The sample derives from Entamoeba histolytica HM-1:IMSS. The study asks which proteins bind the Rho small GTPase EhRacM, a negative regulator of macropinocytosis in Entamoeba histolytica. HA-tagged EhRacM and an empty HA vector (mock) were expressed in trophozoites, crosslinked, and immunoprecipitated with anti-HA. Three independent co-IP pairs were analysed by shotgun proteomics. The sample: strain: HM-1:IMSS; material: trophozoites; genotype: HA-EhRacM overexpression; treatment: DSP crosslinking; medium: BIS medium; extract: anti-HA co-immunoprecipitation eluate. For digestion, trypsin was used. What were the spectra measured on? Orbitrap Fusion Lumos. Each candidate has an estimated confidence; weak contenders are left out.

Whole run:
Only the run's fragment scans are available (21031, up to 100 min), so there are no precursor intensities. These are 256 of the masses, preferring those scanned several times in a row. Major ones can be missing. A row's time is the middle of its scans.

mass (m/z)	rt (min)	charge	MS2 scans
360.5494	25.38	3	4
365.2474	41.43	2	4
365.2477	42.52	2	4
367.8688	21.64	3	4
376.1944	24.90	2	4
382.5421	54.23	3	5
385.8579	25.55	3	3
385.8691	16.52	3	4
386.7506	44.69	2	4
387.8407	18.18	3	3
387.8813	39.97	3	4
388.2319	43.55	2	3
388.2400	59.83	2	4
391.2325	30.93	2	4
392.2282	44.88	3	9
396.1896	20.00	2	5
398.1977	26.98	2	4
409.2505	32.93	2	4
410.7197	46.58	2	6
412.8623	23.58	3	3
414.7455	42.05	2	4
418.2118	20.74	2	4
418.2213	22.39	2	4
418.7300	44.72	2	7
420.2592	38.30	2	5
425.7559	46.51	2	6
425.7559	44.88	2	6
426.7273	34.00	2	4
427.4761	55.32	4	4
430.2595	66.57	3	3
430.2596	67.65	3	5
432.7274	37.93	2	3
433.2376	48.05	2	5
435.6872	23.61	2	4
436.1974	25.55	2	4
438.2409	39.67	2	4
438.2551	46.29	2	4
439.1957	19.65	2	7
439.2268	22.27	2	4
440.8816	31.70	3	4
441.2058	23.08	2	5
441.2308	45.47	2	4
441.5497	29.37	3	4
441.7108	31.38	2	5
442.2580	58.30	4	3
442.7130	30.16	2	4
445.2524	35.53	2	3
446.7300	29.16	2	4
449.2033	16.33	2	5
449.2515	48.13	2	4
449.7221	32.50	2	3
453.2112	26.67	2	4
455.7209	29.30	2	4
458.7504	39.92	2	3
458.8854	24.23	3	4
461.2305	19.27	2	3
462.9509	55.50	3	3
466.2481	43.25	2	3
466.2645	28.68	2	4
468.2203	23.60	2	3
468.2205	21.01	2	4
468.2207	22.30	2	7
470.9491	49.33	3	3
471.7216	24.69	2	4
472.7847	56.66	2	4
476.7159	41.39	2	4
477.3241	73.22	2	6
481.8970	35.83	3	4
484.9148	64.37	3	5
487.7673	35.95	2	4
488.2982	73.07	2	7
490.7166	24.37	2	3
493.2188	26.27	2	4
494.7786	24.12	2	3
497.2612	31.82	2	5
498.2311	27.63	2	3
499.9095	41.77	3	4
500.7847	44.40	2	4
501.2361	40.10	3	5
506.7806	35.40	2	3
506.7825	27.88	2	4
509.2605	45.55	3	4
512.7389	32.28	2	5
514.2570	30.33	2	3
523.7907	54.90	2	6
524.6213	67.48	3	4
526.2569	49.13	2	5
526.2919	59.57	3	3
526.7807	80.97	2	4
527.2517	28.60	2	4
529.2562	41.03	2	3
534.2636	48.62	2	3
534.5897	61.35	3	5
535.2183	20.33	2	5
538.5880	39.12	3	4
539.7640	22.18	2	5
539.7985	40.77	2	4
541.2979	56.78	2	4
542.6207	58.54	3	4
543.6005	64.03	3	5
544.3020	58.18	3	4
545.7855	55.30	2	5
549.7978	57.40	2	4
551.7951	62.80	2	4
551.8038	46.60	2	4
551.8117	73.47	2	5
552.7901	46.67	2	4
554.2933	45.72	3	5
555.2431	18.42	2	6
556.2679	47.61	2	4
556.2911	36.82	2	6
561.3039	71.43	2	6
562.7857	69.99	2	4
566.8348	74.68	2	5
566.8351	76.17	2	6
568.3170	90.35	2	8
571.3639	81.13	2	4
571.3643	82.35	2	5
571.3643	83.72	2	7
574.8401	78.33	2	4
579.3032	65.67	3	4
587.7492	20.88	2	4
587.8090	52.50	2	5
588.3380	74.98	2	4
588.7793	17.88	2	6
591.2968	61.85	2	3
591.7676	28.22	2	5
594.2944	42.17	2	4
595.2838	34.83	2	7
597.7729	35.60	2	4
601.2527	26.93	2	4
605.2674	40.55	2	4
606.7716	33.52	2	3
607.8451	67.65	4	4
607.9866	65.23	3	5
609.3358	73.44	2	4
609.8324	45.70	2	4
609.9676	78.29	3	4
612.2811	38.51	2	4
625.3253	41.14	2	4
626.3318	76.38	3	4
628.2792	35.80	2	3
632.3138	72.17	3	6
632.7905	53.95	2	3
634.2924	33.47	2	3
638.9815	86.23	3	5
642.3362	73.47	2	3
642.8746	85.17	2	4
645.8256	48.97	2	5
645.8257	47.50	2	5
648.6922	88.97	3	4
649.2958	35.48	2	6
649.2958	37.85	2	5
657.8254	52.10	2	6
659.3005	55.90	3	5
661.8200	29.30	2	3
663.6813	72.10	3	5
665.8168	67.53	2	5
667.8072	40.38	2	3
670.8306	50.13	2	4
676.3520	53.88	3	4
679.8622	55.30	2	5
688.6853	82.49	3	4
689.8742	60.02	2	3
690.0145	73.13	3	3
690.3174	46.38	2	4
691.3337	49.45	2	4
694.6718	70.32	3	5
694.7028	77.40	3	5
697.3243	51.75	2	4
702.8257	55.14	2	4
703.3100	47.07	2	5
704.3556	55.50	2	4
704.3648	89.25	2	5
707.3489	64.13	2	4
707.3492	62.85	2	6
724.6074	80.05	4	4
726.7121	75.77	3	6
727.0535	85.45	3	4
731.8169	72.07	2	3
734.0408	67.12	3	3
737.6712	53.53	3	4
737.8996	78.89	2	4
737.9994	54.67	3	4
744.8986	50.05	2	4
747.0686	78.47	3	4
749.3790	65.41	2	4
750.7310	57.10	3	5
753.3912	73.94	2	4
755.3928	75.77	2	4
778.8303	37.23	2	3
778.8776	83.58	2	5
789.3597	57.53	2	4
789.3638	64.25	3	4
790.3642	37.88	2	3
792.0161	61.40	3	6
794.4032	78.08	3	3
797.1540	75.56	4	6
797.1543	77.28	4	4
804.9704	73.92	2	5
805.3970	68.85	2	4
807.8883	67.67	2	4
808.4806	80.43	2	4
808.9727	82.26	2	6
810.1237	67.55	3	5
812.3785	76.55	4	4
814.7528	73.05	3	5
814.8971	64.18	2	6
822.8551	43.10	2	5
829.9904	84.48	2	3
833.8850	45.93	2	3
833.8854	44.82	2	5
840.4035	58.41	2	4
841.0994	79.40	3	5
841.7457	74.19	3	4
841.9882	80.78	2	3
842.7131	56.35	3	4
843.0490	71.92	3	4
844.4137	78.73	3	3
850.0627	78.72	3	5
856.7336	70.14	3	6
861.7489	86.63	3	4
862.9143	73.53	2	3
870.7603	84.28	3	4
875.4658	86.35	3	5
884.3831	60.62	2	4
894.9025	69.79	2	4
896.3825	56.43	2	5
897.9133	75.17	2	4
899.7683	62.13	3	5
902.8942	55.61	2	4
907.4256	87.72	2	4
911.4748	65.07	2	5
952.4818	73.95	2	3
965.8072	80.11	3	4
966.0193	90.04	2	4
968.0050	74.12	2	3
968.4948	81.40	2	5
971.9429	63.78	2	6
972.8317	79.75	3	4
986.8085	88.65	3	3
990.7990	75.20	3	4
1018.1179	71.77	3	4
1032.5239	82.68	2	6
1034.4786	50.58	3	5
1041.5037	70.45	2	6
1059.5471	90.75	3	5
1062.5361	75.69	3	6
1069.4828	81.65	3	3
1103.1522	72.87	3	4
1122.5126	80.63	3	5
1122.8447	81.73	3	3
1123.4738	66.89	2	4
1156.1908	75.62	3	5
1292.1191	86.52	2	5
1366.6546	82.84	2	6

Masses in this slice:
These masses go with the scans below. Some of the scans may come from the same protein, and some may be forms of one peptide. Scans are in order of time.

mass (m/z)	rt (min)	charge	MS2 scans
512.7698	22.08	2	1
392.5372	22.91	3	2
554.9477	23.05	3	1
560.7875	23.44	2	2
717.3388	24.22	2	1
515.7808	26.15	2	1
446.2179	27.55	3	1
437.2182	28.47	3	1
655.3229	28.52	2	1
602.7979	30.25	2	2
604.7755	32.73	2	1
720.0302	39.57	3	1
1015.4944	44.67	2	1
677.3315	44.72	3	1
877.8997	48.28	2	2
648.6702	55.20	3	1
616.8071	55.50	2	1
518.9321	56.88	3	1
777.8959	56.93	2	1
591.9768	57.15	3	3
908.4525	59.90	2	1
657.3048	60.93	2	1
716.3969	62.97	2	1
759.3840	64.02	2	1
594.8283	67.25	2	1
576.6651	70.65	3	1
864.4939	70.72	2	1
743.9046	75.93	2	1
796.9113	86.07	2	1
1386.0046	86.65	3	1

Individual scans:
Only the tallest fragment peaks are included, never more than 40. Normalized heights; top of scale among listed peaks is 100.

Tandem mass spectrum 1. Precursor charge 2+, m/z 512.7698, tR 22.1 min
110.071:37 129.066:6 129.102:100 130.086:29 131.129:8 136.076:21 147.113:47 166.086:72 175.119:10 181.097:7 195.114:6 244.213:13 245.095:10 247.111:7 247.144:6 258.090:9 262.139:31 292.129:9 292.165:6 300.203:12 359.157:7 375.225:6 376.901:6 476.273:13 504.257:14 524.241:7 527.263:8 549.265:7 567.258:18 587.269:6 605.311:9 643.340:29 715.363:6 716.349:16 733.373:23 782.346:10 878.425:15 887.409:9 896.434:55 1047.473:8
Rank 1: KYQETLDK
Reliability: 0.99
From: Uncharacterized protein (EHI_083620, C4M946)
Peaks accounted for: y1+ at 147.113; y2+ at 262.139; y3+ at 375.225; y4+ at 476.273; y5+ at 605.311; y6+ at 733.373; y7+ at 896.434; b2+ at 292.165; b4+ at 549.265; b7+ at 878.425; y1-H2O+ at 129.102; y1-NH3+ at 130.086; y6-H2O+ at 715.363; y6-NH3+ at 716.349; prec-NH3++ at 504.257; internal YQ at 292.129; internal QET at 359.157; immonium Y at 136.076

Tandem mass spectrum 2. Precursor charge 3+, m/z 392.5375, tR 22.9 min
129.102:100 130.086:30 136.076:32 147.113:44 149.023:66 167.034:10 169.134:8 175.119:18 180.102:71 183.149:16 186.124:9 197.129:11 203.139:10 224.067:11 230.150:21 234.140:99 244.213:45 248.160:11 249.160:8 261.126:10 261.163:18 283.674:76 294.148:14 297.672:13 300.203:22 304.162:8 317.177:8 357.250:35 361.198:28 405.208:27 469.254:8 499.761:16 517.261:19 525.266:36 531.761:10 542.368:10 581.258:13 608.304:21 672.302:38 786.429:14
Rank 1: IM[Oxidation]EDEGKPIK
Reliability: 0.90
From: Uncharacterized protein (EHI_083620, C4M946)
Peaks accounted for: y1+ at 147.113; y3+ at 357.250; y5+ at 542.368; y7+ at 786.429; y9++ at 531.761; b2+ at 261.126; y1-H2O+ at 129.102; y1-NH3+ at 130.086; y9-CH4SO++ at 499.761; b2-CH4SO+ at 197.129

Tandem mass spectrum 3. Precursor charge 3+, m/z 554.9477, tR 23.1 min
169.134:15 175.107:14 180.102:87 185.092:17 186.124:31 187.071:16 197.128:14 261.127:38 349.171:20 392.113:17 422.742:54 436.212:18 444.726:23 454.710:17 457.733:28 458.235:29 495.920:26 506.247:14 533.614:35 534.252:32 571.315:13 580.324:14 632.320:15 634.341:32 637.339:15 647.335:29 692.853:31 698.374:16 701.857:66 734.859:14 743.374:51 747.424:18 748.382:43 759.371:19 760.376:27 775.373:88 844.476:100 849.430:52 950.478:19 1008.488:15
Against scan 2, the neutral mass is about 487.23 Da heavier. Recurring here: scan 2's b2+. Shifted by that mass, divided by the ion's charge: that scan's y1+ to 634.341 (y5+ here), y3+ to 844.476 (y7+ here), y9++ to 775.373 (y13++ here).
Rank 1: IM[Oxidation]EDEGKPIKETEK
Reliability: 0.99
From: Uncharacterized protein (EHI_083620, C4M946)
Peaks accounted for: y4+ at 506.247; y5+ at 634.341; y6+ at 747.424; y7+ at 844.476; y7++ at 422.742; y11++ at 637.339; y12++ at 701.857; y13++ at 775.373; b2+ at 261.127; y3-H2O++ at 180.102; y10-NH3++ at 571.315; y12-H2O++ at 692.853; y13-CH4SO++ at 743.374; b2-CH4SO+ at 197.128; prec-CH4SO+++ at 533.614; internal GK at 186.124; internal EG at 187.071; internal M[Oxidation]ED at 392.113; internal PIKETE at 698.374

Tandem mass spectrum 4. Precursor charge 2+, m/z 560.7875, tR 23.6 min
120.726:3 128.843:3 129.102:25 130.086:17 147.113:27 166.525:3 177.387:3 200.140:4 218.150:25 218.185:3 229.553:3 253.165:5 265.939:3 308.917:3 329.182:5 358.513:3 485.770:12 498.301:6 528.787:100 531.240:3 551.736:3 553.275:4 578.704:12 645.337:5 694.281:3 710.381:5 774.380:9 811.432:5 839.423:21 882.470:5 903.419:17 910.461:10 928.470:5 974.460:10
Rank 1: LRVEM[Oxidation]EEAK
Reliability: 0.99
From: Uncharacterized protein (EHI_083620, C4M946)
Peaks accounted for: y1+ at 147.113; y2+ at 218.150; b4+ at 498.301; b5+ at 645.337; b6+ at 774.380; b7+ at 903.419; b8+ at 974.460; y1-H2O+ at 129.102; y1-NH3+ at 130.086; y2-H2O+ at 200.140; y3-H2O+ at 329.182; b2-NH3+ at 253.165; b6-CH4SO+ at 710.381; b7-CH4SO+ at 839.423; b8-CH4SO+ at 910.461; prec-CH4SO++ at 528.787

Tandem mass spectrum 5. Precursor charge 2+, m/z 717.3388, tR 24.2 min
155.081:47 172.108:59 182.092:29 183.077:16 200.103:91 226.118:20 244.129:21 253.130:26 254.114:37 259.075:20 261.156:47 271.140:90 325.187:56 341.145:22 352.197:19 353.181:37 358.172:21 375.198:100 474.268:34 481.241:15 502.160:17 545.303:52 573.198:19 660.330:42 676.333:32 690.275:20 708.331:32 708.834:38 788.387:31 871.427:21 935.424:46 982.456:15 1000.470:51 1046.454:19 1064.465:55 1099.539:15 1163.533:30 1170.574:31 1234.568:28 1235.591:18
Rank 1: QAAVEM[Oxidation]QDAVNNK
Reliability: 0.99
From: Uncharacterized protein (EHI_083620, C4M946)
Peaks accounted for: y2+ at 261.156; y3+ at 375.198; y4+ at 474.268; y5+ at 545.303; y6+ at 660.330; y7+ at 788.387; y8+ at 935.424; y9+ at 1064.465; y10+ at 1163.533; y11+ at 1234.568; b2+ at 200.103; b3+ at 271.140; y2-NH3+ at 244.129; y3-NH3+ at 358.172; y8-CH4SO+ at 871.427; y9-CH4SO+ at 1000.470; y9-H2O+ at 1046.454; y10-CH4SO+ at 1099.539; y11-CH4SO+ at 1170.574; b2-H2O+ at 182.092; b2-NH3+ at 183.077; b3-H2O+ at 253.130; b3-NH3+ at 254.114; b4-H2O+ at 352.197; b4-NH3+ at 353.181; b5-H2O+ at 481.241; a2+ at 172.108; prec-H2O++ at 708.331; prec-H2O++ isotope at 708.834

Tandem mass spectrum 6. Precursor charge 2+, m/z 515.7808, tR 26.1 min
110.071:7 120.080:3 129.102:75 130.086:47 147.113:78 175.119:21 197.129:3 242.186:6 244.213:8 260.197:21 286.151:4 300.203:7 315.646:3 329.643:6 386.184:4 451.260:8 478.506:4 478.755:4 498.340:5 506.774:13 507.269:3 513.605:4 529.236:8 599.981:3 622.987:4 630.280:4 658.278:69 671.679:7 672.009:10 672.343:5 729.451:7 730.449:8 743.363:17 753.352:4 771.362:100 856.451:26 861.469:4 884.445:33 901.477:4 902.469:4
Rank 1: ERNEELIK
Reliability: 0.98
From: Uncharacterized protein (EHI_083620, C4M946)
Peaks accounted for: y1+ at 147.113; y2+ at 260.197; y7++ at 451.260; b2+ at 286.151; b4+ at 529.236; b5+ at 658.278; b5++ at 329.643; b6+ at 771.362; b6++ at 386.184; b7+ at 884.445; y1-H2O+ at 129.102; y1-NH3+ at 130.086; y2-H2O+ at 242.186; b6-H2O+ at 753.352; a5+ at 630.280; a6+ at 743.363; a7+ at 856.451; prec-H2O++ at 506.774; prec-NH3++ at 507.269

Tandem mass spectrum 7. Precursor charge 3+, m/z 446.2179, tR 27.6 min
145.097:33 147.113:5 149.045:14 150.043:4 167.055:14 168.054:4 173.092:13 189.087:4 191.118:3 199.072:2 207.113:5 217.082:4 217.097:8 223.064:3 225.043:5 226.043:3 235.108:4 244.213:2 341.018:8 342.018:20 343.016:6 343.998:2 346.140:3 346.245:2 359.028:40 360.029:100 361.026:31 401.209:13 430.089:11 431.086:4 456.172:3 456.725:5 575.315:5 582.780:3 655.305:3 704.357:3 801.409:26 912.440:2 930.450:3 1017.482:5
Rank 1: TAFSEPENDAKK
Reliability: 0.99
From: Uncharacterized protein (EHI_083620, C4M946)
Peaks accounted for: y1+ at 147.113; y3+ at 346.245; y5+ at 575.315; y6+ at 704.357; y7+ at 801.409; y7++ at 401.209; y8+ at 930.450; y9+ at 1017.482; y10++ at 582.780; b2+ at 173.092; y8-H2O+ at 912.440; y8-H2O++ at 456.725; a2+ at 145.097; internal PEND at 456.172; internal PENDAK at 655.305

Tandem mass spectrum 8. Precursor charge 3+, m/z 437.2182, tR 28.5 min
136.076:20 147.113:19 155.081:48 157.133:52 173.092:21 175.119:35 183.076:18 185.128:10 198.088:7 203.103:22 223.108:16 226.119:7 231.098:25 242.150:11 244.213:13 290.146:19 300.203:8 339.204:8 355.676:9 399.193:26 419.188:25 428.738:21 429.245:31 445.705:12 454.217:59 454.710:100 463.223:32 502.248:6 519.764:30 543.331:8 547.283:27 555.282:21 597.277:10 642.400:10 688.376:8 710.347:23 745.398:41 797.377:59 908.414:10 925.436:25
Rank 1: EAAIQSYKEDR
Reliability: 0.99
From: Uncharacterized protein (EHI_083620, C4M946)
Peaks accounted for: y1+ at 175.119; y2+ at 290.146; y3+ at 419.188; y4+ at 547.283; y5+ at 710.347; y5++ at 355.676; y6+ at 797.377; y6++ at 399.193; y7+ at 925.436; y7++ at 463.223; y8++ at 519.764; y9++ at 555.282; y7-NH3+ at 908.414; y7-H2O++ at 454.217; y7-NH3++ at 454.710; b2-H2O+ at 183.076; a2+ at 173.092; internal AI-CO at 157.133; internal AI at 185.128; internal IQ at 242.150; immonium Y at 136.076

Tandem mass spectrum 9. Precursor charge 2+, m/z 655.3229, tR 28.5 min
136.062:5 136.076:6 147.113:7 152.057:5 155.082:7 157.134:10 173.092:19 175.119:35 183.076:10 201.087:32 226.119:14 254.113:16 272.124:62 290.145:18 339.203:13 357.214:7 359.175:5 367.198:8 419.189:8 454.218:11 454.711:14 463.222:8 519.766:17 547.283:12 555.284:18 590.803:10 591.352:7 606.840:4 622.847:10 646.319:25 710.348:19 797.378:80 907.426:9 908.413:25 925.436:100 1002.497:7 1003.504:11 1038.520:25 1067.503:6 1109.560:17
Same neutral mass as scan 8, at another charge and at about the same time. Shared peaks include that scan's y3+, y4+, y5+, y6+, y7+, y7++, y8++ and y9++.
Rank 1: EAAIQSYKEDR
Reliability: 0.99
From: Uncharacterized protein (EHI_083620, C4M946)
Peaks accounted for: y1+ at 175.119; y2+ at 290.145; y3+ at 419.189; y4+ at 547.283; y5+ at 710.348; y6+ at 797.378; y7+ at 925.436; y7++ at 463.222; y8+ at 1038.520; y8++ at 519.766; y9+ at 1109.560; y9++ at 555.284; y10++ at 590.803; b2+ at 201.087; b3+ at 272.124; y7-H2O+ at 907.426; y7-NH3+ at 908.413; y7-H2O++ at 454.218; y7-NH3++ at 454.711; b2-H2O+ at 183.076; b3-H2O+ at 254.113; b4-H2O+ at 367.198; b9-H2O+ at 1002.497; a2+ at 173.092; prec-H2O++ at 646.319; immonium Y at 136.076

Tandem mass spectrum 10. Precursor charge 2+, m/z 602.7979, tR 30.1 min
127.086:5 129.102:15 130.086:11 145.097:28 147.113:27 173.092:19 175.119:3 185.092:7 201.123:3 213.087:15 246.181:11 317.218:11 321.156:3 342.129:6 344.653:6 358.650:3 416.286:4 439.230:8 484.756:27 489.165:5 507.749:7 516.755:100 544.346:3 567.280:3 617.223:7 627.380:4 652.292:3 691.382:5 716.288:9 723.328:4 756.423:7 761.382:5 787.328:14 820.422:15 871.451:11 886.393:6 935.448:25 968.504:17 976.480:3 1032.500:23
Rank 1: ATPDEM[Oxidation]QVAVK
Reliability: 0.99
From: Uncharacterized protein (EHI_083620, C4M946)
Peaks accounted for: y1+ at 147.113; y2+ at 246.181; y3+ at 317.218; y4+ at 416.286; y5+ at 544.346; y6+ at 691.382; y7+ at 820.422; y8+ at 935.448; y9+ at 1032.500; y9++ at 516.755; y10++ at 567.280; b2+ at 173.092; y1-H2O+ at 129.102; y1-NH3+ at 130.086; y6-CH4SO+ at 627.380; y7-CH4SO+ at 756.423; y8-CH4SO+ at 871.451; y9-CH4SO+ at 968.504; y9-CH4SO++ at 484.756; y9-H2O++ at 507.749; a2+ at 145.097; internal PD-CO at 185.092; internal PD at 213.087; internal PDE at 342.129; internal PDEM[Oxidation] at 489.165; internal PDEM[Oxidation]Q at 617.223; internal PDEM[Oxidation]QV at 716.288

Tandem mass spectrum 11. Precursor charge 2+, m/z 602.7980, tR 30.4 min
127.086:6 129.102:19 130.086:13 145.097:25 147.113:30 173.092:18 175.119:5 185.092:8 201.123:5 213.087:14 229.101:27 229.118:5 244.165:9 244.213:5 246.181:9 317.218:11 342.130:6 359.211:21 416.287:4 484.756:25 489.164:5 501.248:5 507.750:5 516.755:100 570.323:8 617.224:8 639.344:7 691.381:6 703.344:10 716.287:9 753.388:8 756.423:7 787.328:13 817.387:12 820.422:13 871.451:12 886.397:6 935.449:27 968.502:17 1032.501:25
The same precursor as scan 10 and at about the same time. Shared peaks include that scan's y2+, y3+, y4+, y6+, y7+, y8+, y9+ and y9++.
Rank 1: ATPDEM[Oxidation]QVAVK
Reliability: 0.99
From: Uncharacterized protein (EHI_083620, C4M946)
Peaks accounted for: y1+ at 147.113; y2+ at 246.181; y3+ at 317.218; y4+ at 416.287; y6+ at 691.381; y7+ at 820.422; y8+ at 935.449; y9+ at 1032.501; y9++ at 516.755; b2+ at 173.092; y1-H2O+ at 129.102; y1-NH3+ at 130.086; y7-CH4SO+ at 756.423; y8-CH4SO+ at 871.451; y9-CH4SO+ at 968.502; y9-CH4SO++ at 484.756; y9-H2O++ at 507.750; a2+ at 145.097; internal PD-CO at 185.092; internal PD at 213.087; internal PDE at 342.130; internal PDEM[Oxidation] at 489.164; internal PDEM[Oxidation]Q at 617.224; internal PDEM[Oxidation]QV at 716.287

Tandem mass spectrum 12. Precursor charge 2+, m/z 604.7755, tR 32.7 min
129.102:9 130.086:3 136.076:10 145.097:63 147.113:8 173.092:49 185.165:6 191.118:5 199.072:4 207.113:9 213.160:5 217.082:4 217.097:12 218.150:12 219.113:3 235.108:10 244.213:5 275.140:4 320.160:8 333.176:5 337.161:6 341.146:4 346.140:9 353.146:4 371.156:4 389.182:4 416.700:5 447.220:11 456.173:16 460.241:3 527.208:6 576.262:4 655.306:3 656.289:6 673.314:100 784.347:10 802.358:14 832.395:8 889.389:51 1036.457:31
Compared with scan 7, the neutral mass is about 128.10 Da lighter. Shared peaks include scan 7's b2+ and y1+. Shifted by that mass, divided by the ion's charge: scan 7's y3+ to 218.150 (y2+ here), y5+ to 447.220 (y4+ here), y6+ to 576.262 (y5+ here), y7+ to 673.314 (y6+ here), y7++ to 337.161 (y6++ here).
Rank 1: TAFSEPENDAK
Reliability: 0.99
From: Uncharacterized protein (EHI_083620, C4M946)
Peaks accounted for: y1+ at 147.113; y2+ at 218.150; y3+ at 333.176; y4+ at 447.220; y5+ at 576.262; y6+ at 673.314; y6++ at 337.161; y7+ at 802.358; y8+ at 889.389; y9+ at 1036.457; b2+ at 173.092; b3+ at 320.160; y1-H2O+ at 129.102; y1-NH3+ at 130.086; y6-H2O+ at 655.306; y6-NH3+ at 656.289; y7-H2O+ at 784.347; b4-H2O+ at 389.182; a2+ at 145.097; internal AF-CO at 191.118; internal SE-H2O at 199.072; internal FS-CO at 207.113; internal SE at 217.082; internal FS-H2O at 217.097; internal AF at 219.113; internal FS at 235.108; internal PEN at 341.146; internal PEND at 456.173; internal PENDA at 527.208

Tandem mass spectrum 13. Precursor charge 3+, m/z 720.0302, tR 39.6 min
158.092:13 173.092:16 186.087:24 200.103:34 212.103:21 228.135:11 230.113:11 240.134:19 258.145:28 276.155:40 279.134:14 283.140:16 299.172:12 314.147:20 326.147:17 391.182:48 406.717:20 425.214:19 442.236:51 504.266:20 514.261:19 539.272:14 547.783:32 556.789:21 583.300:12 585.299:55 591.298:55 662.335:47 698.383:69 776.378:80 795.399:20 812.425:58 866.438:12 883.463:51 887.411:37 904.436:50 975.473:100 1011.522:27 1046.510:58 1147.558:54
Rank 1: KQQEALNAQTAAQNASIDEK
Reliability: 0.99
From: Uncharacterized protein (EHI_083620, C4M946)
Peaks accounted for: y2+ at 276.155; y3+ at 391.182; y4+ at 504.266; y5+ at 591.298; y6+ at 662.335; y7+ at 776.378; y8+ at 904.436; y9+ at 975.473; y10+ at 1046.510; y11+ at 1147.558; b4+ at 514.261; b5+ at 585.299; b6+ at 698.383; b7+ at 812.425; b7++ at 406.717; b8+ at 883.463; b8++ at 442.236; b9+ at 1011.522; b10++ at 556.789; y2-H2O+ at 258.145; y8-NH3+ at 887.411; b2-NH3+ at 240.134; b7-NH3+ at 795.399; b8-NH3+ at 866.438; b10-H2O++ at 547.783; b11-H2O++ at 583.300; internal NA-CO at 158.092; internal TA at 173.092; internal NA at 186.087; internal AQ at 200.103; internal QT-H2O at 212.103; internal LN at 228.135; internal QT at 230.113; internal ALN at 299.172; internal NAQ at 314.147

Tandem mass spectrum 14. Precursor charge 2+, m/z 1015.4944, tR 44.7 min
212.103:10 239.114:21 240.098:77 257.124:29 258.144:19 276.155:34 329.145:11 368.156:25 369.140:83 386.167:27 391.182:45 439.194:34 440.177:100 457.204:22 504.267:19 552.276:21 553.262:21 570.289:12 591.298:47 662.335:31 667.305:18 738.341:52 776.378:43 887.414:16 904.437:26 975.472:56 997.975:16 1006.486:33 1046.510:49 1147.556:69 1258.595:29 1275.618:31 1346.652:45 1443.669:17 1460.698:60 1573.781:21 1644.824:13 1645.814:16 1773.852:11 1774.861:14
Compared with scan 13, the neutral mass is about 128.09 Da lighter. Recurring here: that scan's y4+, y5+, y6+, y7+, y8+, y9+, y10+ and y11+. Shifted by that mass: scan 13's b4+ to 386.167 (b3+ here), b5+ to 457.204 (b4+ here), b6+ to 570.289 (b5+ here).
Rank 1: QQEALNAQTAAQNASIDEK
Reliability: 0.99
From: Uncharacterized protein (EHI_083620, C4M946)
Peaks accounted for: y2+ at 276.155; y3+ at 391.182; y4+ at 504.267; y5+ at 591.298; y6+ at 662.335; y7+ at 776.378; y8+ at 904.437; y9+ at 975.472; y10+ at 1046.510; y11+ at 1147.556; y12+ at 1275.618; y13+ at 1346.652; y14+ at 1460.698; y15+ at 1573.781; y16+ at 1644.824; y17+ at 1773.852; b2+ at 257.124; b3+ at 386.167; b4+ at 457.204; b5+ at 570.289; y2-H2O+ at 258.144; y8-NH3+ at 887.414; y12-NH3+ at 1258.595; y14-NH3+ at 1443.669; b2-H2O+ at 239.114; b2-NH3+ at 240.098; b3-H2O+ at 368.156; b3-NH3+ at 369.140; b4-H2O+ at 439.194; b4-NH3+ at 440.177; b5-H2O+ at 552.276; b5-NH3+ at 553.262; b6-NH3+ at 667.305; b7-NH3+ at 738.341; prec-H2O++ at 1006.486; internal QEA at 329.145; y16+ isotope at 1645.814; y17+ isotope at 1774.861

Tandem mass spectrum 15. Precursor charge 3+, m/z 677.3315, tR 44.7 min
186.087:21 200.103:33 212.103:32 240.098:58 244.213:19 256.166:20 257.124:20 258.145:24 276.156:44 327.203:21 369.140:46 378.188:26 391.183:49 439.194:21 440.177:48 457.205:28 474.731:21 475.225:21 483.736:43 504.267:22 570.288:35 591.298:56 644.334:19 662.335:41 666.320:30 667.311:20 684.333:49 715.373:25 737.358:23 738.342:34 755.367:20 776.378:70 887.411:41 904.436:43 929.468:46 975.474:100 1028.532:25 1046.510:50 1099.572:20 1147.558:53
Same neutral mass as scan 14, in a different charge state and at about the same time. Recurring here: that scan's y4+, y5+, y6+, y7+, y8+, y9+, y10+ and y11+.
Rank 1: QQEALNAQTAAQNASIDEK
Reliability: 0.99
From: Uncharacterized protein (EHI_083620, C4M946)
Peaks accounted for: y2+ at 276.156; y3+ at 391.183; y4+ at 504.267; y5+ at 591.298; y6+ at 662.335; y7+ at 776.378; y8+ at 904.436; y9+ at 975.474; y10+ at 1046.510; y11+ at 1147.558; b2+ at 257.124; b4+ at 457.205; b5+ at 570.288; b6+ at 684.333; b7+ at 755.367; y2-H2O+ at 258.145; y8-NH3+ at 887.411; b2-NH3+ at 240.098; b3-NH3+ at 369.140; b4-H2O+ at 439.194; b4-NH3+ at 440.177; b6-H2O+ at 666.320; b6-NH3+ at 667.311; b7-H2O+ at 737.358; b7-NH3+ at 738.342; internal NA at 186.087; internal AQ at 200.103
Likely also present: VGVAVDVAGQAGSPK, charge 2, m/z 677.87; its peaks: b3+ at 256.166; b4+ at 327.203; y7+ at 644.334; y8+ at 715.373; y10+ at 929.468; y11+ at 1028.532; y12+ at 1099.572

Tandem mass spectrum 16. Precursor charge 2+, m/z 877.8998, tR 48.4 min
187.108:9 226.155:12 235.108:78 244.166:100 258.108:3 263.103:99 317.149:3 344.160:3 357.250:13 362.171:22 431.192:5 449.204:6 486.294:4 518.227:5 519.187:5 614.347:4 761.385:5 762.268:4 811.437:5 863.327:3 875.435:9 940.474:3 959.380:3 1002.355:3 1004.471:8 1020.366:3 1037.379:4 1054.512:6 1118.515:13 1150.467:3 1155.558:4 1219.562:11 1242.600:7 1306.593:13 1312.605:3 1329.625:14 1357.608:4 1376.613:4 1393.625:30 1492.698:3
Rank 1: DFVSSTNENM[Oxidation]QEIPK
Reliability: 0.99
From: Uncharacterized protein (EHI_083620, C4M946)
Peaks accounted for: y2+ at 244.166; y3+ at 357.250; y4+ at 486.294; y5+ at 614.347; y6+ at 761.385; y7+ at 875.435; y8+ at 1004.471; y9+ at 1118.515; y10+ at 1219.562; y11+ at 1306.593; y12+ at 1393.625; y13+ at 1492.698; b2+ at 263.103; b3+ at 362.171; b4+ at 449.204; y2-H2O+ at 226.155; y8-CH4SO+ at 940.474; y9-CH4SO+ at 1054.512; y10-CH4SO+ at 1155.558; y11-CH4SO+ at 1242.600; y12-CH4SO+ at 1329.625; b3-H2O+ at 344.160; b4-H2O+ at 431.192; b5-H2O+ at 518.227; a2+ at 235.108; internal VS at 187.108; internal QE at 258.108; internal ENM[Oxidation]Q at 519.187

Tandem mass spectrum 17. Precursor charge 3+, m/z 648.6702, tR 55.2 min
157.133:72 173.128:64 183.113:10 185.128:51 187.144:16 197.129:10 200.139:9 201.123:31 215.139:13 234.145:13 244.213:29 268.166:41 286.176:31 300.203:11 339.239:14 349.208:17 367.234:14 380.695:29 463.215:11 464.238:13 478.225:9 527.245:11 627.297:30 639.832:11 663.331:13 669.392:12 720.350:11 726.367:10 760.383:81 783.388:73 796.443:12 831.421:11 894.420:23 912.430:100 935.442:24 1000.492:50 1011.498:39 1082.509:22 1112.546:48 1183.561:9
Rank 1: KIAENLSEDLAPSINDSK
Reliability: 0.90
From: Uncharacterized protein (EHI_083620, C4M946)
Peaks accounted for: y2+ at 234.145; y4+ at 463.215; y6+ at 663.331; y7+ at 760.383; y7++ at 380.695; y8+ at 831.421; b6+ at 669.392; b9+ at 1000.492; y9-NH3++ at 464.238; internal PSIND at 527.245
Likely also present: ALTVEGVYDTTK, charge 2, m/z 648.84; its peaks: b2+ at 185.128; b3+ at 286.176; y3+ at 349.208; y5+ at 627.297; y6+ at 726.367; y7+ at 783.388; y8+ at 912.430; y9+ at 1011.498; y10+ at 1112.546

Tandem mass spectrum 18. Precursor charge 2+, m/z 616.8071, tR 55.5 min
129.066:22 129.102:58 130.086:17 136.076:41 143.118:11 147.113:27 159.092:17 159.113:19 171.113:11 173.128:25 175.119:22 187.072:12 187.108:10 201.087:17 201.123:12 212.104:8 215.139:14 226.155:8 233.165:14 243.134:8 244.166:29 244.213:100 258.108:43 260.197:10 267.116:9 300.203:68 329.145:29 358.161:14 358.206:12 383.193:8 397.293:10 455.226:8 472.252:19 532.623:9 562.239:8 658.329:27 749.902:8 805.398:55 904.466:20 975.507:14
Rank 1: AGEAVFWNNPK
Reliability: 0.99
From: Uncharacterized protein (EHI_083620, C4M946)
Peaks accounted for: y1+ at 147.113; y2+ at 244.166; y3+ at 358.206; y4+ at 472.252; y5+ at 658.329; y6+ at 805.398; y7+ at 904.466; y8+ at 975.507; b2+ at 129.066; b3+ at 258.108; b4+ at 329.145; y1-H2O+ at 129.102; y1-NH3+ at 130.086; y2-H2O+ at 226.155; y4-NH3+ at 455.226; internal FWNN at 562.239; immonium W at 159.092

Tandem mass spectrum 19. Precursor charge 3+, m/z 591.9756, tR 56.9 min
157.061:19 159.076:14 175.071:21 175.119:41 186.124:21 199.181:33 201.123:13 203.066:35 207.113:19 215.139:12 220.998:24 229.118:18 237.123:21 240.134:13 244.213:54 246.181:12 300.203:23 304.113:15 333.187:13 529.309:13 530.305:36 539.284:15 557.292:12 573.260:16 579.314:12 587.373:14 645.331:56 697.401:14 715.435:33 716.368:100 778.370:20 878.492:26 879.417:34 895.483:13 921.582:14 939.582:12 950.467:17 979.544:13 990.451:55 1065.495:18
Rank 1: QKEPLLDAYADNIQR
Reliability: 0.99
From: Uncharacterized protein (EHI_083620, C4M946)
Peaks accounted for: y1+ at 175.119; y4+ at 530.305; y5+ at 645.331; y6+ at 716.368; y8+ at 950.467; y9+ at 1065.495; b8+ at 895.483; b2-NH3+ at 240.134; b5-NH3+ at 579.314
Likely also present: SDTYQDLLVK, charge 2, m/z 591.31; its peaks: b2+ at 203.066; y2+ at 246.181; b3+ at 304.113; y5+ at 587.373; y6+ at 715.435; y7+ at 878.492; y8+ at 979.544

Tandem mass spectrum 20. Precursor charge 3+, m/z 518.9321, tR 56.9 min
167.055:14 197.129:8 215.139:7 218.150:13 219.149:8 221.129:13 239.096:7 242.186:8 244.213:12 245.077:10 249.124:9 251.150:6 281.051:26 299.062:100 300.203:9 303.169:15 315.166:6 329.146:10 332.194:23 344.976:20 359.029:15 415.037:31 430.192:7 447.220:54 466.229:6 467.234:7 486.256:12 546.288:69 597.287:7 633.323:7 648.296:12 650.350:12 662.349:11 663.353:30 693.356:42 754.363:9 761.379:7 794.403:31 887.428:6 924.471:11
Rank 1: IKEDFQTFVDNAK
Reliability: 0.99
From: Uncharacterized protein (EHI_083620, C4M946)
Peaks accounted for: y2+ at 218.150; y3+ at 332.194; y4+ at 447.220; y5+ at 546.288; y6+ at 693.356; y7+ at 794.403; b2+ at 242.186; b4+ at 486.256; b5+ at 633.323; b6+ at 761.379; y3-NH3+ at 315.166; y4-NH3+ at 430.192; y11-H2O++ at 648.296; internal TF-CO at 221.129; internal ED at 245.077; internal TF at 249.124; internal VDN at 329.146

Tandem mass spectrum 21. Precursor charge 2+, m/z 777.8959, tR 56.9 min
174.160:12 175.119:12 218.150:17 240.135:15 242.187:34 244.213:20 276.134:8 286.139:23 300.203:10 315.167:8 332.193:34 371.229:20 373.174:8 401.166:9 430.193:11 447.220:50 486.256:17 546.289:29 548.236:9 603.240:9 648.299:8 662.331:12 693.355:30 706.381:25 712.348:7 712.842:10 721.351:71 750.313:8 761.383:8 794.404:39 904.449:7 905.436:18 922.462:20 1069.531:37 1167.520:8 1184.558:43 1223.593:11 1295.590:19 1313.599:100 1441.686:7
Same neutral mass as scan 20, in a different charge state and at about the same time. The peaks in common include scan 20's b4+, b6+, y2+, y3+, y4+, y5+, y6+ and y7+.
Rank 1: IKEDFQTFVDNAK
Reliability: 0.99
From: Uncharacterized protein (EHI_083620, C4M946)
Peaks accounted for: y2+ at 218.150; y3+ at 332.193; y4+ at 447.220; y5+ at 546.289; y6+ at 693.355; y7+ at 794.404; y8+ at 922.462; y9+ at 1069.531; y10+ at 1184.558; y11+ at 1313.599; y12+ at 1441.686; y12++ at 721.351; b2+ at 242.187; b3+ at 371.229; b4+ at 486.256; b6+ at 761.383; b10+ at 1223.593; y3-NH3+ at 315.167; y4-NH3+ at 430.193; y8-H2O+ at 904.449; y8-NH3+ at 905.436; y11-H2O+ at 1295.590; y11-H2O++ at 648.299; y12-H2O++ at 712.348; y12-NH3++ at 712.842; internal FQ at 276.134; internal KED at 373.174

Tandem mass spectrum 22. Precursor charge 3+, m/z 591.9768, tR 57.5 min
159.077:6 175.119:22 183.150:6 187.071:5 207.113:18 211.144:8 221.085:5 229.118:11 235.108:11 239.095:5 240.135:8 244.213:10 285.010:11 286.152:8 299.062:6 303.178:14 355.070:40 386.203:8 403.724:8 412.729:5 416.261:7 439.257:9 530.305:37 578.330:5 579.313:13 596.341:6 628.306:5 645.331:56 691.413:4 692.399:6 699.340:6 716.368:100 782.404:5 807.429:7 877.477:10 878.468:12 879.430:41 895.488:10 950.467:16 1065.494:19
The same precursor as scan 19. The peaks in common include scan 19's b8+, y1+, y4+, y5+, y6+, y8+ and y9+.
Rank 1: QKEPLLDAYADNIQR
Reliability: 0.99
From: Uncharacterized protein (EHI_083620, C4M946)
Peaks accounted for: y1+ at 175.119; y2+ at 303.178; y3+ at 416.261; y4+ at 530.305; y5+ at 645.331; y6+ at 716.368; y7+ at 879.430; y8+ at 950.467; y9+ at 1065.494; b3+ at 386.203; b5+ at 596.341; b7++ at 412.729; b8+ at 895.488; y2-NH3+ at 286.152; y5-NH3+ at 628.306; y6-NH3+ at 699.340; b2-NH3+ at 240.135; b5-H2O+ at 578.330; b5-NH3+ at 579.313; b6-H2O+ at 691.413; b6-NH3+ at 692.399; b7-NH3+ at 807.429; b7-H2O++ at 403.724; b8-H2O+ at 877.477; b8-NH3+ at 878.468; internal DA-CO at 159.077; internal PL-CO at 183.150; internal DA at 187.071; internal AY-CO at 207.113; internal PL at 211.144; internal LD at 229.118; internal AY at 235.108; internal PLLD at 439.257

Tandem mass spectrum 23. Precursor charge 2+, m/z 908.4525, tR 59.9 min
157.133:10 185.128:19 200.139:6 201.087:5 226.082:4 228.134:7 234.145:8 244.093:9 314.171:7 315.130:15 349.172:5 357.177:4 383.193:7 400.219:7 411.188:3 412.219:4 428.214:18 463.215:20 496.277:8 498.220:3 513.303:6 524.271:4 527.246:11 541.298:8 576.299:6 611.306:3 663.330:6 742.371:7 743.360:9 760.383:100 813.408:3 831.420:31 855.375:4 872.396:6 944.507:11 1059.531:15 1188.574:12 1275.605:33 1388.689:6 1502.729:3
Relative to scan 17, this peptide measures about 128.10 Da lighter. The peaks in common include that scan's y2+, y4+, y6+, y7+ and y8+. Moved by the same mass: that scan's b6+ to 541.298 (b5+ here), b9+ to 872.396 (b8+ here).
Rank 1: IAENLSEDLAPSINDSK
Reliability: 0.99
From: Uncharacterized protein (EHI_083620, C4M946)
Peaks accounted for: y2+ at 234.145; y3+ at 349.172; y4+ at 463.215; y5+ at 576.299; y6+ at 663.330; y7+ at 760.383; y8+ at 831.420; y9+ at 944.507; y10+ at 1059.531; y11+ at 1188.574; y12+ at 1275.605; y13+ at 1388.689; y14+ at 1502.729; b2+ at 185.128; b3+ at 314.171; b4+ at 428.214; b5+ at 541.298; b8+ at 872.396; y7-H2O+ at 742.371; y7-NH3+ at 743.360; y8-H2O+ at 813.408; b4-NH3+ at 411.188; b5-NH3+ at 524.271; b6-NH3+ at 611.306; b8-NH3+ at 855.375; a2+ at 157.133; a4+ at 400.219; a5+ at 513.303; internal NL-CO at 200.139; internal AE at 201.087; internal EN-H2O at 226.082; internal NL at 228.134; internal EN at 244.093; internal AEN at 315.130; internal ENL at 357.177; internal PSIN at 412.219; internal PSIND at 527.246

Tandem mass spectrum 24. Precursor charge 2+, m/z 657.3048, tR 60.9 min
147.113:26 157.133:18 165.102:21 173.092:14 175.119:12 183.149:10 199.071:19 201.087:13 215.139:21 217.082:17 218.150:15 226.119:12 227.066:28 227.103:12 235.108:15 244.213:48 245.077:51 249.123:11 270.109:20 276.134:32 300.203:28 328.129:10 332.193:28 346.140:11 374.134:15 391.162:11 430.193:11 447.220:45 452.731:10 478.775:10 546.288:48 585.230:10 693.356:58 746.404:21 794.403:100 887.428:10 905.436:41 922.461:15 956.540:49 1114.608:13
Compared with scan 20, this peptide measures about 241.18 Da lighter. The peaks in common include scan 20's y2+, y3+, y4+, y5+, y6+ and y7+. Moved by the same mass: scan 20's b4+ to 245.077 (b2+ here).
Rank 1: EDFQTFVDNAK
Reliability: 0.99
From: Uncharacterized protein (EHI_083620, C4M946)
Peaks accounted for: y1+ at 147.113; y2+ at 218.150; y3+ at 332.193; y4+ at 447.220; y5+ at 546.288; y6+ at 693.356; y7+ at 794.403; y8+ at 922.461; b2+ at 245.077; y4-NH3+ at 430.193; y8-NH3+ at 905.436; y8-H2O++ at 452.731; b2-H2O+ at 227.066; b3-H2O+ at 374.134; a2+ at 217.082; internal TF at 249.123; internal FQ at 276.134; internal DFQ at 391.162

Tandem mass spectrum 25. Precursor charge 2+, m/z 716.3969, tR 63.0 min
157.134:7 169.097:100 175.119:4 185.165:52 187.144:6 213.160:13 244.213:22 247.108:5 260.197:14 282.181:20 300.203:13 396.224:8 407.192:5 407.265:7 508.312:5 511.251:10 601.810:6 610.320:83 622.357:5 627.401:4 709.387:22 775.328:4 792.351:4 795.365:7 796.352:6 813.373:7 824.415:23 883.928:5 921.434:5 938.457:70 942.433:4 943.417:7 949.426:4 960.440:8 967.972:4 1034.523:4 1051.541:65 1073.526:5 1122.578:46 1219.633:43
Rank 1: LVPAINDSNTFIK
Reliability: 0.99
From: Uncharacterized protein (EHI_083620, C4M946)
Peaks accounted for: y2+ at 260.197; y3+ at 407.265; y4+ at 508.312; y5+ at 622.357; y6+ at 709.387; y7+ at 824.415; y8+ at 938.457; y9+ at 1051.541; y10+ at 1122.578; y11+ at 1219.633; y11++ at 610.320; b2+ at 213.160; y8-NH3+ at 921.434; y9-NH3+ at 1034.523; y11-NH3++ at 601.810; a2+ at 185.165; internal PA at 169.097; internal PAI at 282.181; internal PAIN at 396.224; internal PAIND at 511.251

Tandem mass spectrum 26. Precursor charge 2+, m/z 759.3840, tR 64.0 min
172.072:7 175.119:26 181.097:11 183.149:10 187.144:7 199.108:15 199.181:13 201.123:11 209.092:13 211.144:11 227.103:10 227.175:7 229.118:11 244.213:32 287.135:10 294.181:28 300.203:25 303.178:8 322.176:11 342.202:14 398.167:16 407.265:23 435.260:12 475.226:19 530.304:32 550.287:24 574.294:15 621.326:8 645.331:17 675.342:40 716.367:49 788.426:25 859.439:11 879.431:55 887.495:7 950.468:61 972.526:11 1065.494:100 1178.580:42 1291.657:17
Relative to scan 19, the neutral mass is about 256.15 Da lighter. The peaks in common include that scan's y1+, y4+, y5+, y6+, y8+ and y9+.
Rank 1: EPLLDAYADNIQR
Reliability: 0.99
From: Uncharacterized protein (EHI_083620, C4M946)
Peaks accounted for: y1+ at 175.119; y2+ at 303.178; y4+ at 530.304; y5+ at 645.331; y6+ at 716.367; y7+ at 879.431; y8+ at 950.468; y9+ at 1065.494; y10+ at 1178.580; y11+ at 1291.657; b2+ at 227.103; b2-H2O+ at 209.092; b3-H2O+ at 322.176; b4-H2O+ at 435.260; b5-H2O+ at 550.287; b6-H2O+ at 621.326; a2+ at 199.108; internal PL-CO at 183.149; internal LL-CO at 199.181; internal LD-CO at 201.123; internal PL at 211.144; internal LL at 227.175; internal LD at 229.118; internal LLD at 342.202

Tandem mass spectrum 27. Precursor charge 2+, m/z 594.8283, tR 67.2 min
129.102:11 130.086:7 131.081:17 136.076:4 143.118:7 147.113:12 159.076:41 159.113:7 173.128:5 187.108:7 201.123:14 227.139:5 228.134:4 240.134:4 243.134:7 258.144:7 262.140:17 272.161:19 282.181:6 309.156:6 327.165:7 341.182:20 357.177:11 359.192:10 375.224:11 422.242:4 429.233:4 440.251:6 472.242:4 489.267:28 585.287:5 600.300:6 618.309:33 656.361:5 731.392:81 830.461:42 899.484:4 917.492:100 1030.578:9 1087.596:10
Rank 1: TGLSVLENLDK
Reliability: 0.99
From: Uncharacterized protein (EHI_083620, C4M946)
Peaks accounted for: y1+ at 147.113; y2+ at 262.140; y3+ at 375.224; y4+ at 489.267; y5+ at 618.309; y6+ at 731.392; y7+ at 830.461; y8+ at 917.492; y9+ at 1030.578; y10+ at 1087.596; b2+ at 159.076; b3+ at 272.161; b4+ at 359.192; y1-H2O+ at 129.102; y1-NH3+ at 130.086; y4-NH3+ at 472.242; y5-H2O+ at 600.300; y8-H2O+ at 899.484; b4-H2O+ at 341.182; b5-H2O+ at 440.251; a2+ at 131.081; internal SV-CO at 159.113; internal LS-CO at 173.128; internal SV at 187.108; internal LS at 201.123; internal NL at 228.134; internal GLS-H2O at 240.134; internal LE at 243.134; internal GLS at 258.144; internal LEN at 357.177; internal SVLE at 429.233

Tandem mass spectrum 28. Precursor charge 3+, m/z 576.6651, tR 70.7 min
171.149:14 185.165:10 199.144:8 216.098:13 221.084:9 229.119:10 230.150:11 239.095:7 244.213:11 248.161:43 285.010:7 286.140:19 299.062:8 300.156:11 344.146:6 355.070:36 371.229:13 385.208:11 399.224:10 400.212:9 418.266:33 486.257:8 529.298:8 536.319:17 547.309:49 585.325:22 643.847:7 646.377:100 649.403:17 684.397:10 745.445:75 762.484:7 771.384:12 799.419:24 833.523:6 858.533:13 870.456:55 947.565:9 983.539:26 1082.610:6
Rank 1: LKEDVVDALVVEGITK
Reliability: 0.99
From: Uncharacterized protein (EHI_083620, C4M946)
Peaks accounted for: y2+ at 248.161; y4+ at 418.266; y5+ at 547.309; y6+ at 646.377; y7+ at 745.445; y8+ at 858.533; b3+ at 371.229; b4+ at 486.257; b5+ at 585.325; b6+ at 684.397; b7+ at 799.419; b7++ at 400.212; b8+ at 870.456; b9+ at 983.539; b10+ at 1082.610; y2-H2O+ at 230.150; y5-H2O+ at 529.298; internal VV-CO at 171.149; internal VV at 199.144; internal VE at 229.119; internal VDA at 286.140; internal DAL at 300.156; internal EDV at 344.146; internal VVDA at 385.208; internal VDAL at 399.224
Likely also present: TNNISDHNALLTIFR, charge 3, m/z 576.97; its peaks: b2+ at 216.098; y4+ at 536.319; y5+ at 649.403; y6+ at 762.484; y7+ at 833.523; y8+ at 947.565

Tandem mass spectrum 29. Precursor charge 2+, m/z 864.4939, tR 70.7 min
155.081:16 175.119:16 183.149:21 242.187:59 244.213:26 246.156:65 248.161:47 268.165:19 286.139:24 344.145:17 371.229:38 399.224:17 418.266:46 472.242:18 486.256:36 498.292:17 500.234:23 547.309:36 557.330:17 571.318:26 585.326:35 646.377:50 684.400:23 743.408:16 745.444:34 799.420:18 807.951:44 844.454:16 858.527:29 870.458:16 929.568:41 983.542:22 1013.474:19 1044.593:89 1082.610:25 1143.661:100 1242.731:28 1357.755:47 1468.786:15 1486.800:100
The same neutral mass as scan 28, in a different charge state and at about the same time. The peaks in common include that scan's b9+, b10+, y2+, y4+, y5+, y6+, y7+ and y8+.
Rank 1: LKEDVVDALVVEGITK
Reliability: 0.99
From: Uncharacterized protein (EHI_083620, C4M946)
Peaks accounted for: y2+ at 248.161; y4+ at 418.266; y5+ at 547.309; y6+ at 646.377; y7+ at 745.444; y8+ at 858.527; y9+ at 929.568; y10+ at 1044.593; y11+ at 1143.661; y12+ at 1242.731; y13+ at 1357.755; y14+ at 1486.800; y15++ at 807.951; b2+ at 242.187; b3+ at 371.229; b4+ at 486.256; b5+ at 585.326; b7+ at 799.420; b8+ at 870.458; b9+ at 983.542; b10+ at 1082.610; y14-H2O+ at 1468.786; a5+ at 557.330; internal VDA at 286.139; internal EDV at 344.145; internal VDAL at 399.224; internal KEDV at 472.242

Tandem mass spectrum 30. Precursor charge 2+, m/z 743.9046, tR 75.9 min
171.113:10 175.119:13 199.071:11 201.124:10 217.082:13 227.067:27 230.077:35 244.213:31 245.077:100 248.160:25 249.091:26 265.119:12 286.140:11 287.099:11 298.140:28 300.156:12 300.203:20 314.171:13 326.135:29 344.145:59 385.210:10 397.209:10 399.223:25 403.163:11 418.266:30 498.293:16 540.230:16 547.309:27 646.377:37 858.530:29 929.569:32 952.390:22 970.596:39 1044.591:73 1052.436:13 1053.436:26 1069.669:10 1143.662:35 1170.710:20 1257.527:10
Against scan 29, this peptide measures about 241.18 Da lighter. Recurring here: scan 29's y2+, y4+, y5+, y6+, y8+, y9+, y10+ and y11+. Shifted by that mass: scan 29's b4+ to 245.077 (b2+ here), b5+ to 344.145 (b3+ here).
Rank 1: EDVVDALVVEGITK
Reliability: 0.99
From: Uncharacterized protein (EHI_083620, C4M946)
Peaks accounted for: y2+ at 248.160; y4+ at 418.266; y5+ at 547.309; y6+ at 646.377; y8+ at 858.530; y9+ at 929.569; y10+ at 1044.591; y11+ at 1143.662; b2+ at 245.077; b3+ at 344.145; b2-H2O+ at 227.067; b3-H2O+ at 326.135; b5-H2O+ at 540.230; a2+ at 217.082; internal GI at 171.113; internal VDA at 286.140; internal DAL at 300.156; internal DVV at 314.171; internal VVDA at 385.210; internal VDAL at 399.223

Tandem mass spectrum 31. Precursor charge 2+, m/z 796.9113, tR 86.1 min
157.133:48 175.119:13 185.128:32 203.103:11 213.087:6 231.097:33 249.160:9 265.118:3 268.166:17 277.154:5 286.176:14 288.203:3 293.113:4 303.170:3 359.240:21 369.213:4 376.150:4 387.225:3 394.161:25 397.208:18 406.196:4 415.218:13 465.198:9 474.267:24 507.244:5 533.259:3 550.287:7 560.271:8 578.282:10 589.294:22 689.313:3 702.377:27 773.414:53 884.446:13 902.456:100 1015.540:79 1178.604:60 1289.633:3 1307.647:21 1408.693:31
Rank 1: AITEYIEAIDDALR
Reliability: 0.99
From: Uncharacterized protein (EHI_083620, C4M946)
Peaks accounted for: y1+ at 175.119; y2+ at 288.203; y3+ at 359.240; y4+ at 474.267; y5+ at 589.294; y6+ at 702.377; y7+ at 773.414; y8+ at 902.456; y9+ at 1015.540; y10+ at 1178.604; y11+ at 1307.647; y12+ at 1408.693; b2+ at 185.128; b3+ at 286.176; b4+ at 415.218; b5+ at 578.282; y8-H2O+ at 884.446; y11-H2O+ at 1289.633; b3-H2O+ at 268.166; b4-H2O+ at 397.208; b5-H2O+ at 560.271; a2+ at 157.133; a4+ at 387.225; a5+ at 550.287; internal TE-CO at 203.103; internal TE-H2O at 213.087; internal TE at 231.097; internal YI-CO at 249.160; internal EY-CO at 265.118; internal YI at 277.154; internal EY at 293.113; internal TEY-H2O at 376.150; internal TEY at 394.161; internal EYI at 406.196; internal ITEY at 507.244

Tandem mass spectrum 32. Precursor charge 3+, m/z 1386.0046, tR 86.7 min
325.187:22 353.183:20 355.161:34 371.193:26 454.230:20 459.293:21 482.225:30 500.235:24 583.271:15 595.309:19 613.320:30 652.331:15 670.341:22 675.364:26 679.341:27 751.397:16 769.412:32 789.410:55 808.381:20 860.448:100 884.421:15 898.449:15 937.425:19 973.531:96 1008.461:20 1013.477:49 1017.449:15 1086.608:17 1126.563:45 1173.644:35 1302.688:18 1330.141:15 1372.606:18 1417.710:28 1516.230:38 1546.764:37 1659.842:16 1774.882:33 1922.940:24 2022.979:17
Rank 1: ELQELGVEDIPEQPQVEEATFDIEDESIIANSEQALK
Reliability: 0.99
From: Uncharacterized protein (EHI_083620, C4M946)
Peaks accounted for: y4+ at 459.293; y6+ at 675.364; y7+ at 789.410; y8+ at 860.448; y9+ at 973.531; y10+ at 1086.608; y11+ at 1173.644; y12+ at 1302.688; y13+ at 1417.710; y14+ at 1546.764; y15+ at 1659.842; y16+ at 1774.882; y18+ at 2022.979; b3+ at 371.193; b4+ at 500.235; b5+ at 613.320; b6+ at 670.341; b7+ at 769.412; b8+ at 898.449; b9+ at 1013.477; b10+ at 1126.563; y24-NH3++ at 1330.141; b3-H2O+ at 353.183; b4-H2O+ at 482.225; b5-H2O+ at 595.309; b6-H2O+ at 652.331; b7-H2O+ at 751.397; internal PQV at 325.187; internal PEQ at 355.161; internal PQVE at 454.230; internal PQVEE at 583.271; internal PEQPQV at 679.341

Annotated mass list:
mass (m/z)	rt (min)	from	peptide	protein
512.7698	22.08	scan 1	KYQETLDK	Uncharacterized protein (C4M946)
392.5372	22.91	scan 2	IM[Oxidation]EDEGKPIK	Uncharacterized protein (C4M946)
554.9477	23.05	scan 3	IM[Oxidation]EDEGKPIKETEK	Uncharacterized protein (C4M946)
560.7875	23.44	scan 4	LRVEM[Oxidation]EEAK	Uncharacterized protein (C4M946)
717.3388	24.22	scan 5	QAAVEM[Oxidation]QDAVNNK	Uncharacterized protein (C4M946)
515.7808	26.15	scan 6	ERNEELIK	Uncharacterized protein (C4M946)
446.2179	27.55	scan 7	TAFSEPENDAKK	Uncharacterized protein (C4M946)
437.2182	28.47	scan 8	EAAIQSYKEDR	Uncharacterized protein (C4M946)
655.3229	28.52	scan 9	EAAIQSYKEDR	Uncharacterized protein (C4M946)
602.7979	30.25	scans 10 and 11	ATPDEM[Oxidation]QVAVK	Uncharacterized protein (C4M946)
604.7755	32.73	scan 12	TAFSEPENDAK	Uncharacterized protein (C4M946)
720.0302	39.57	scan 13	KQQEALNAQTAAQNASIDEK	Uncharacterized protein (C4M946)
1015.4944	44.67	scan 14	QQEALNAQTAAQNASIDEK	Uncharacterized protein (C4M946)
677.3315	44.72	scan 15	QQEALNAQTAAQNASIDEK	Uncharacterized protein (C4M946)
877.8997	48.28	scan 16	DFVSSTNENM[Oxidation]QEIPK	Uncharacterized protein (C4M946)
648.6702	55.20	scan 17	KIAENLSEDLAPSINDSK	Uncharacterized protein (C4M946)
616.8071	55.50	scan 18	AGEAVFWNNPK	Uncharacterized protein (C4M946)
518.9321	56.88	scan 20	IKEDFQTFVDNAK	Uncharacterized protein (C4M946)
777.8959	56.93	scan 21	IKEDFQTFVDNAK	Uncharacterized protein (C4M946)
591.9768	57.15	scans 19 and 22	QKEPLLDAYADNIQR	Uncharacterized protein (C4M946)
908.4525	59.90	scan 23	IAENLSEDLAPSINDSK	Uncharacterized protein (C4M946)
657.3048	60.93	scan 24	EDFQTFVDNAK	Uncharacterized protein (C4M946)
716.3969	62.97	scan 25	LVPAINDSNTFIK	Uncharacterized protein (C4M946)
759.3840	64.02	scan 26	EPLLDAYADNIQR	Uncharacterized protein (C4M946)
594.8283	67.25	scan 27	TGLSVLENLDK	Uncharacterized protein (C4M946)
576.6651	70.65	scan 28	LKEDVVDALVVEGITK	Uncharacterized protein (C4M946)
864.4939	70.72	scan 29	LKEDVVDALVVEGITK	Uncharacterized protein (C4M946)
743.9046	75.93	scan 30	EDVVDALVVEGITK	Uncharacterized protein (C4M946)
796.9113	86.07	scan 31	AITEYIEAIDDALR	Uncharacterized protein (C4M946)
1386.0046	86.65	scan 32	ELQELGVEDIPEQPQVEEATFDIEDESIIANSEQALK	Uncharacterized protein (C4M946)

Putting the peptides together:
- Scans 1, 2, 3, 4, 5, 6, 7, 8, 9, 10, 11, 12, 13, 14, 15, 16, 17, 18, 19, 20, 21, 22, 23, 24, 25, 26, 27, 28, 29, 30, 31 and 32: 26 peptides of Uncharacterized protein (EHI_083620, C4M946). These scans cover residues 231-239, 262-281, 297-333, 357-392, 398-434, 498-515, 537-552, 563-570, 577-589, 619-633, 635-647, 661-674, 678-688 and 791-812 of its 1653 residues.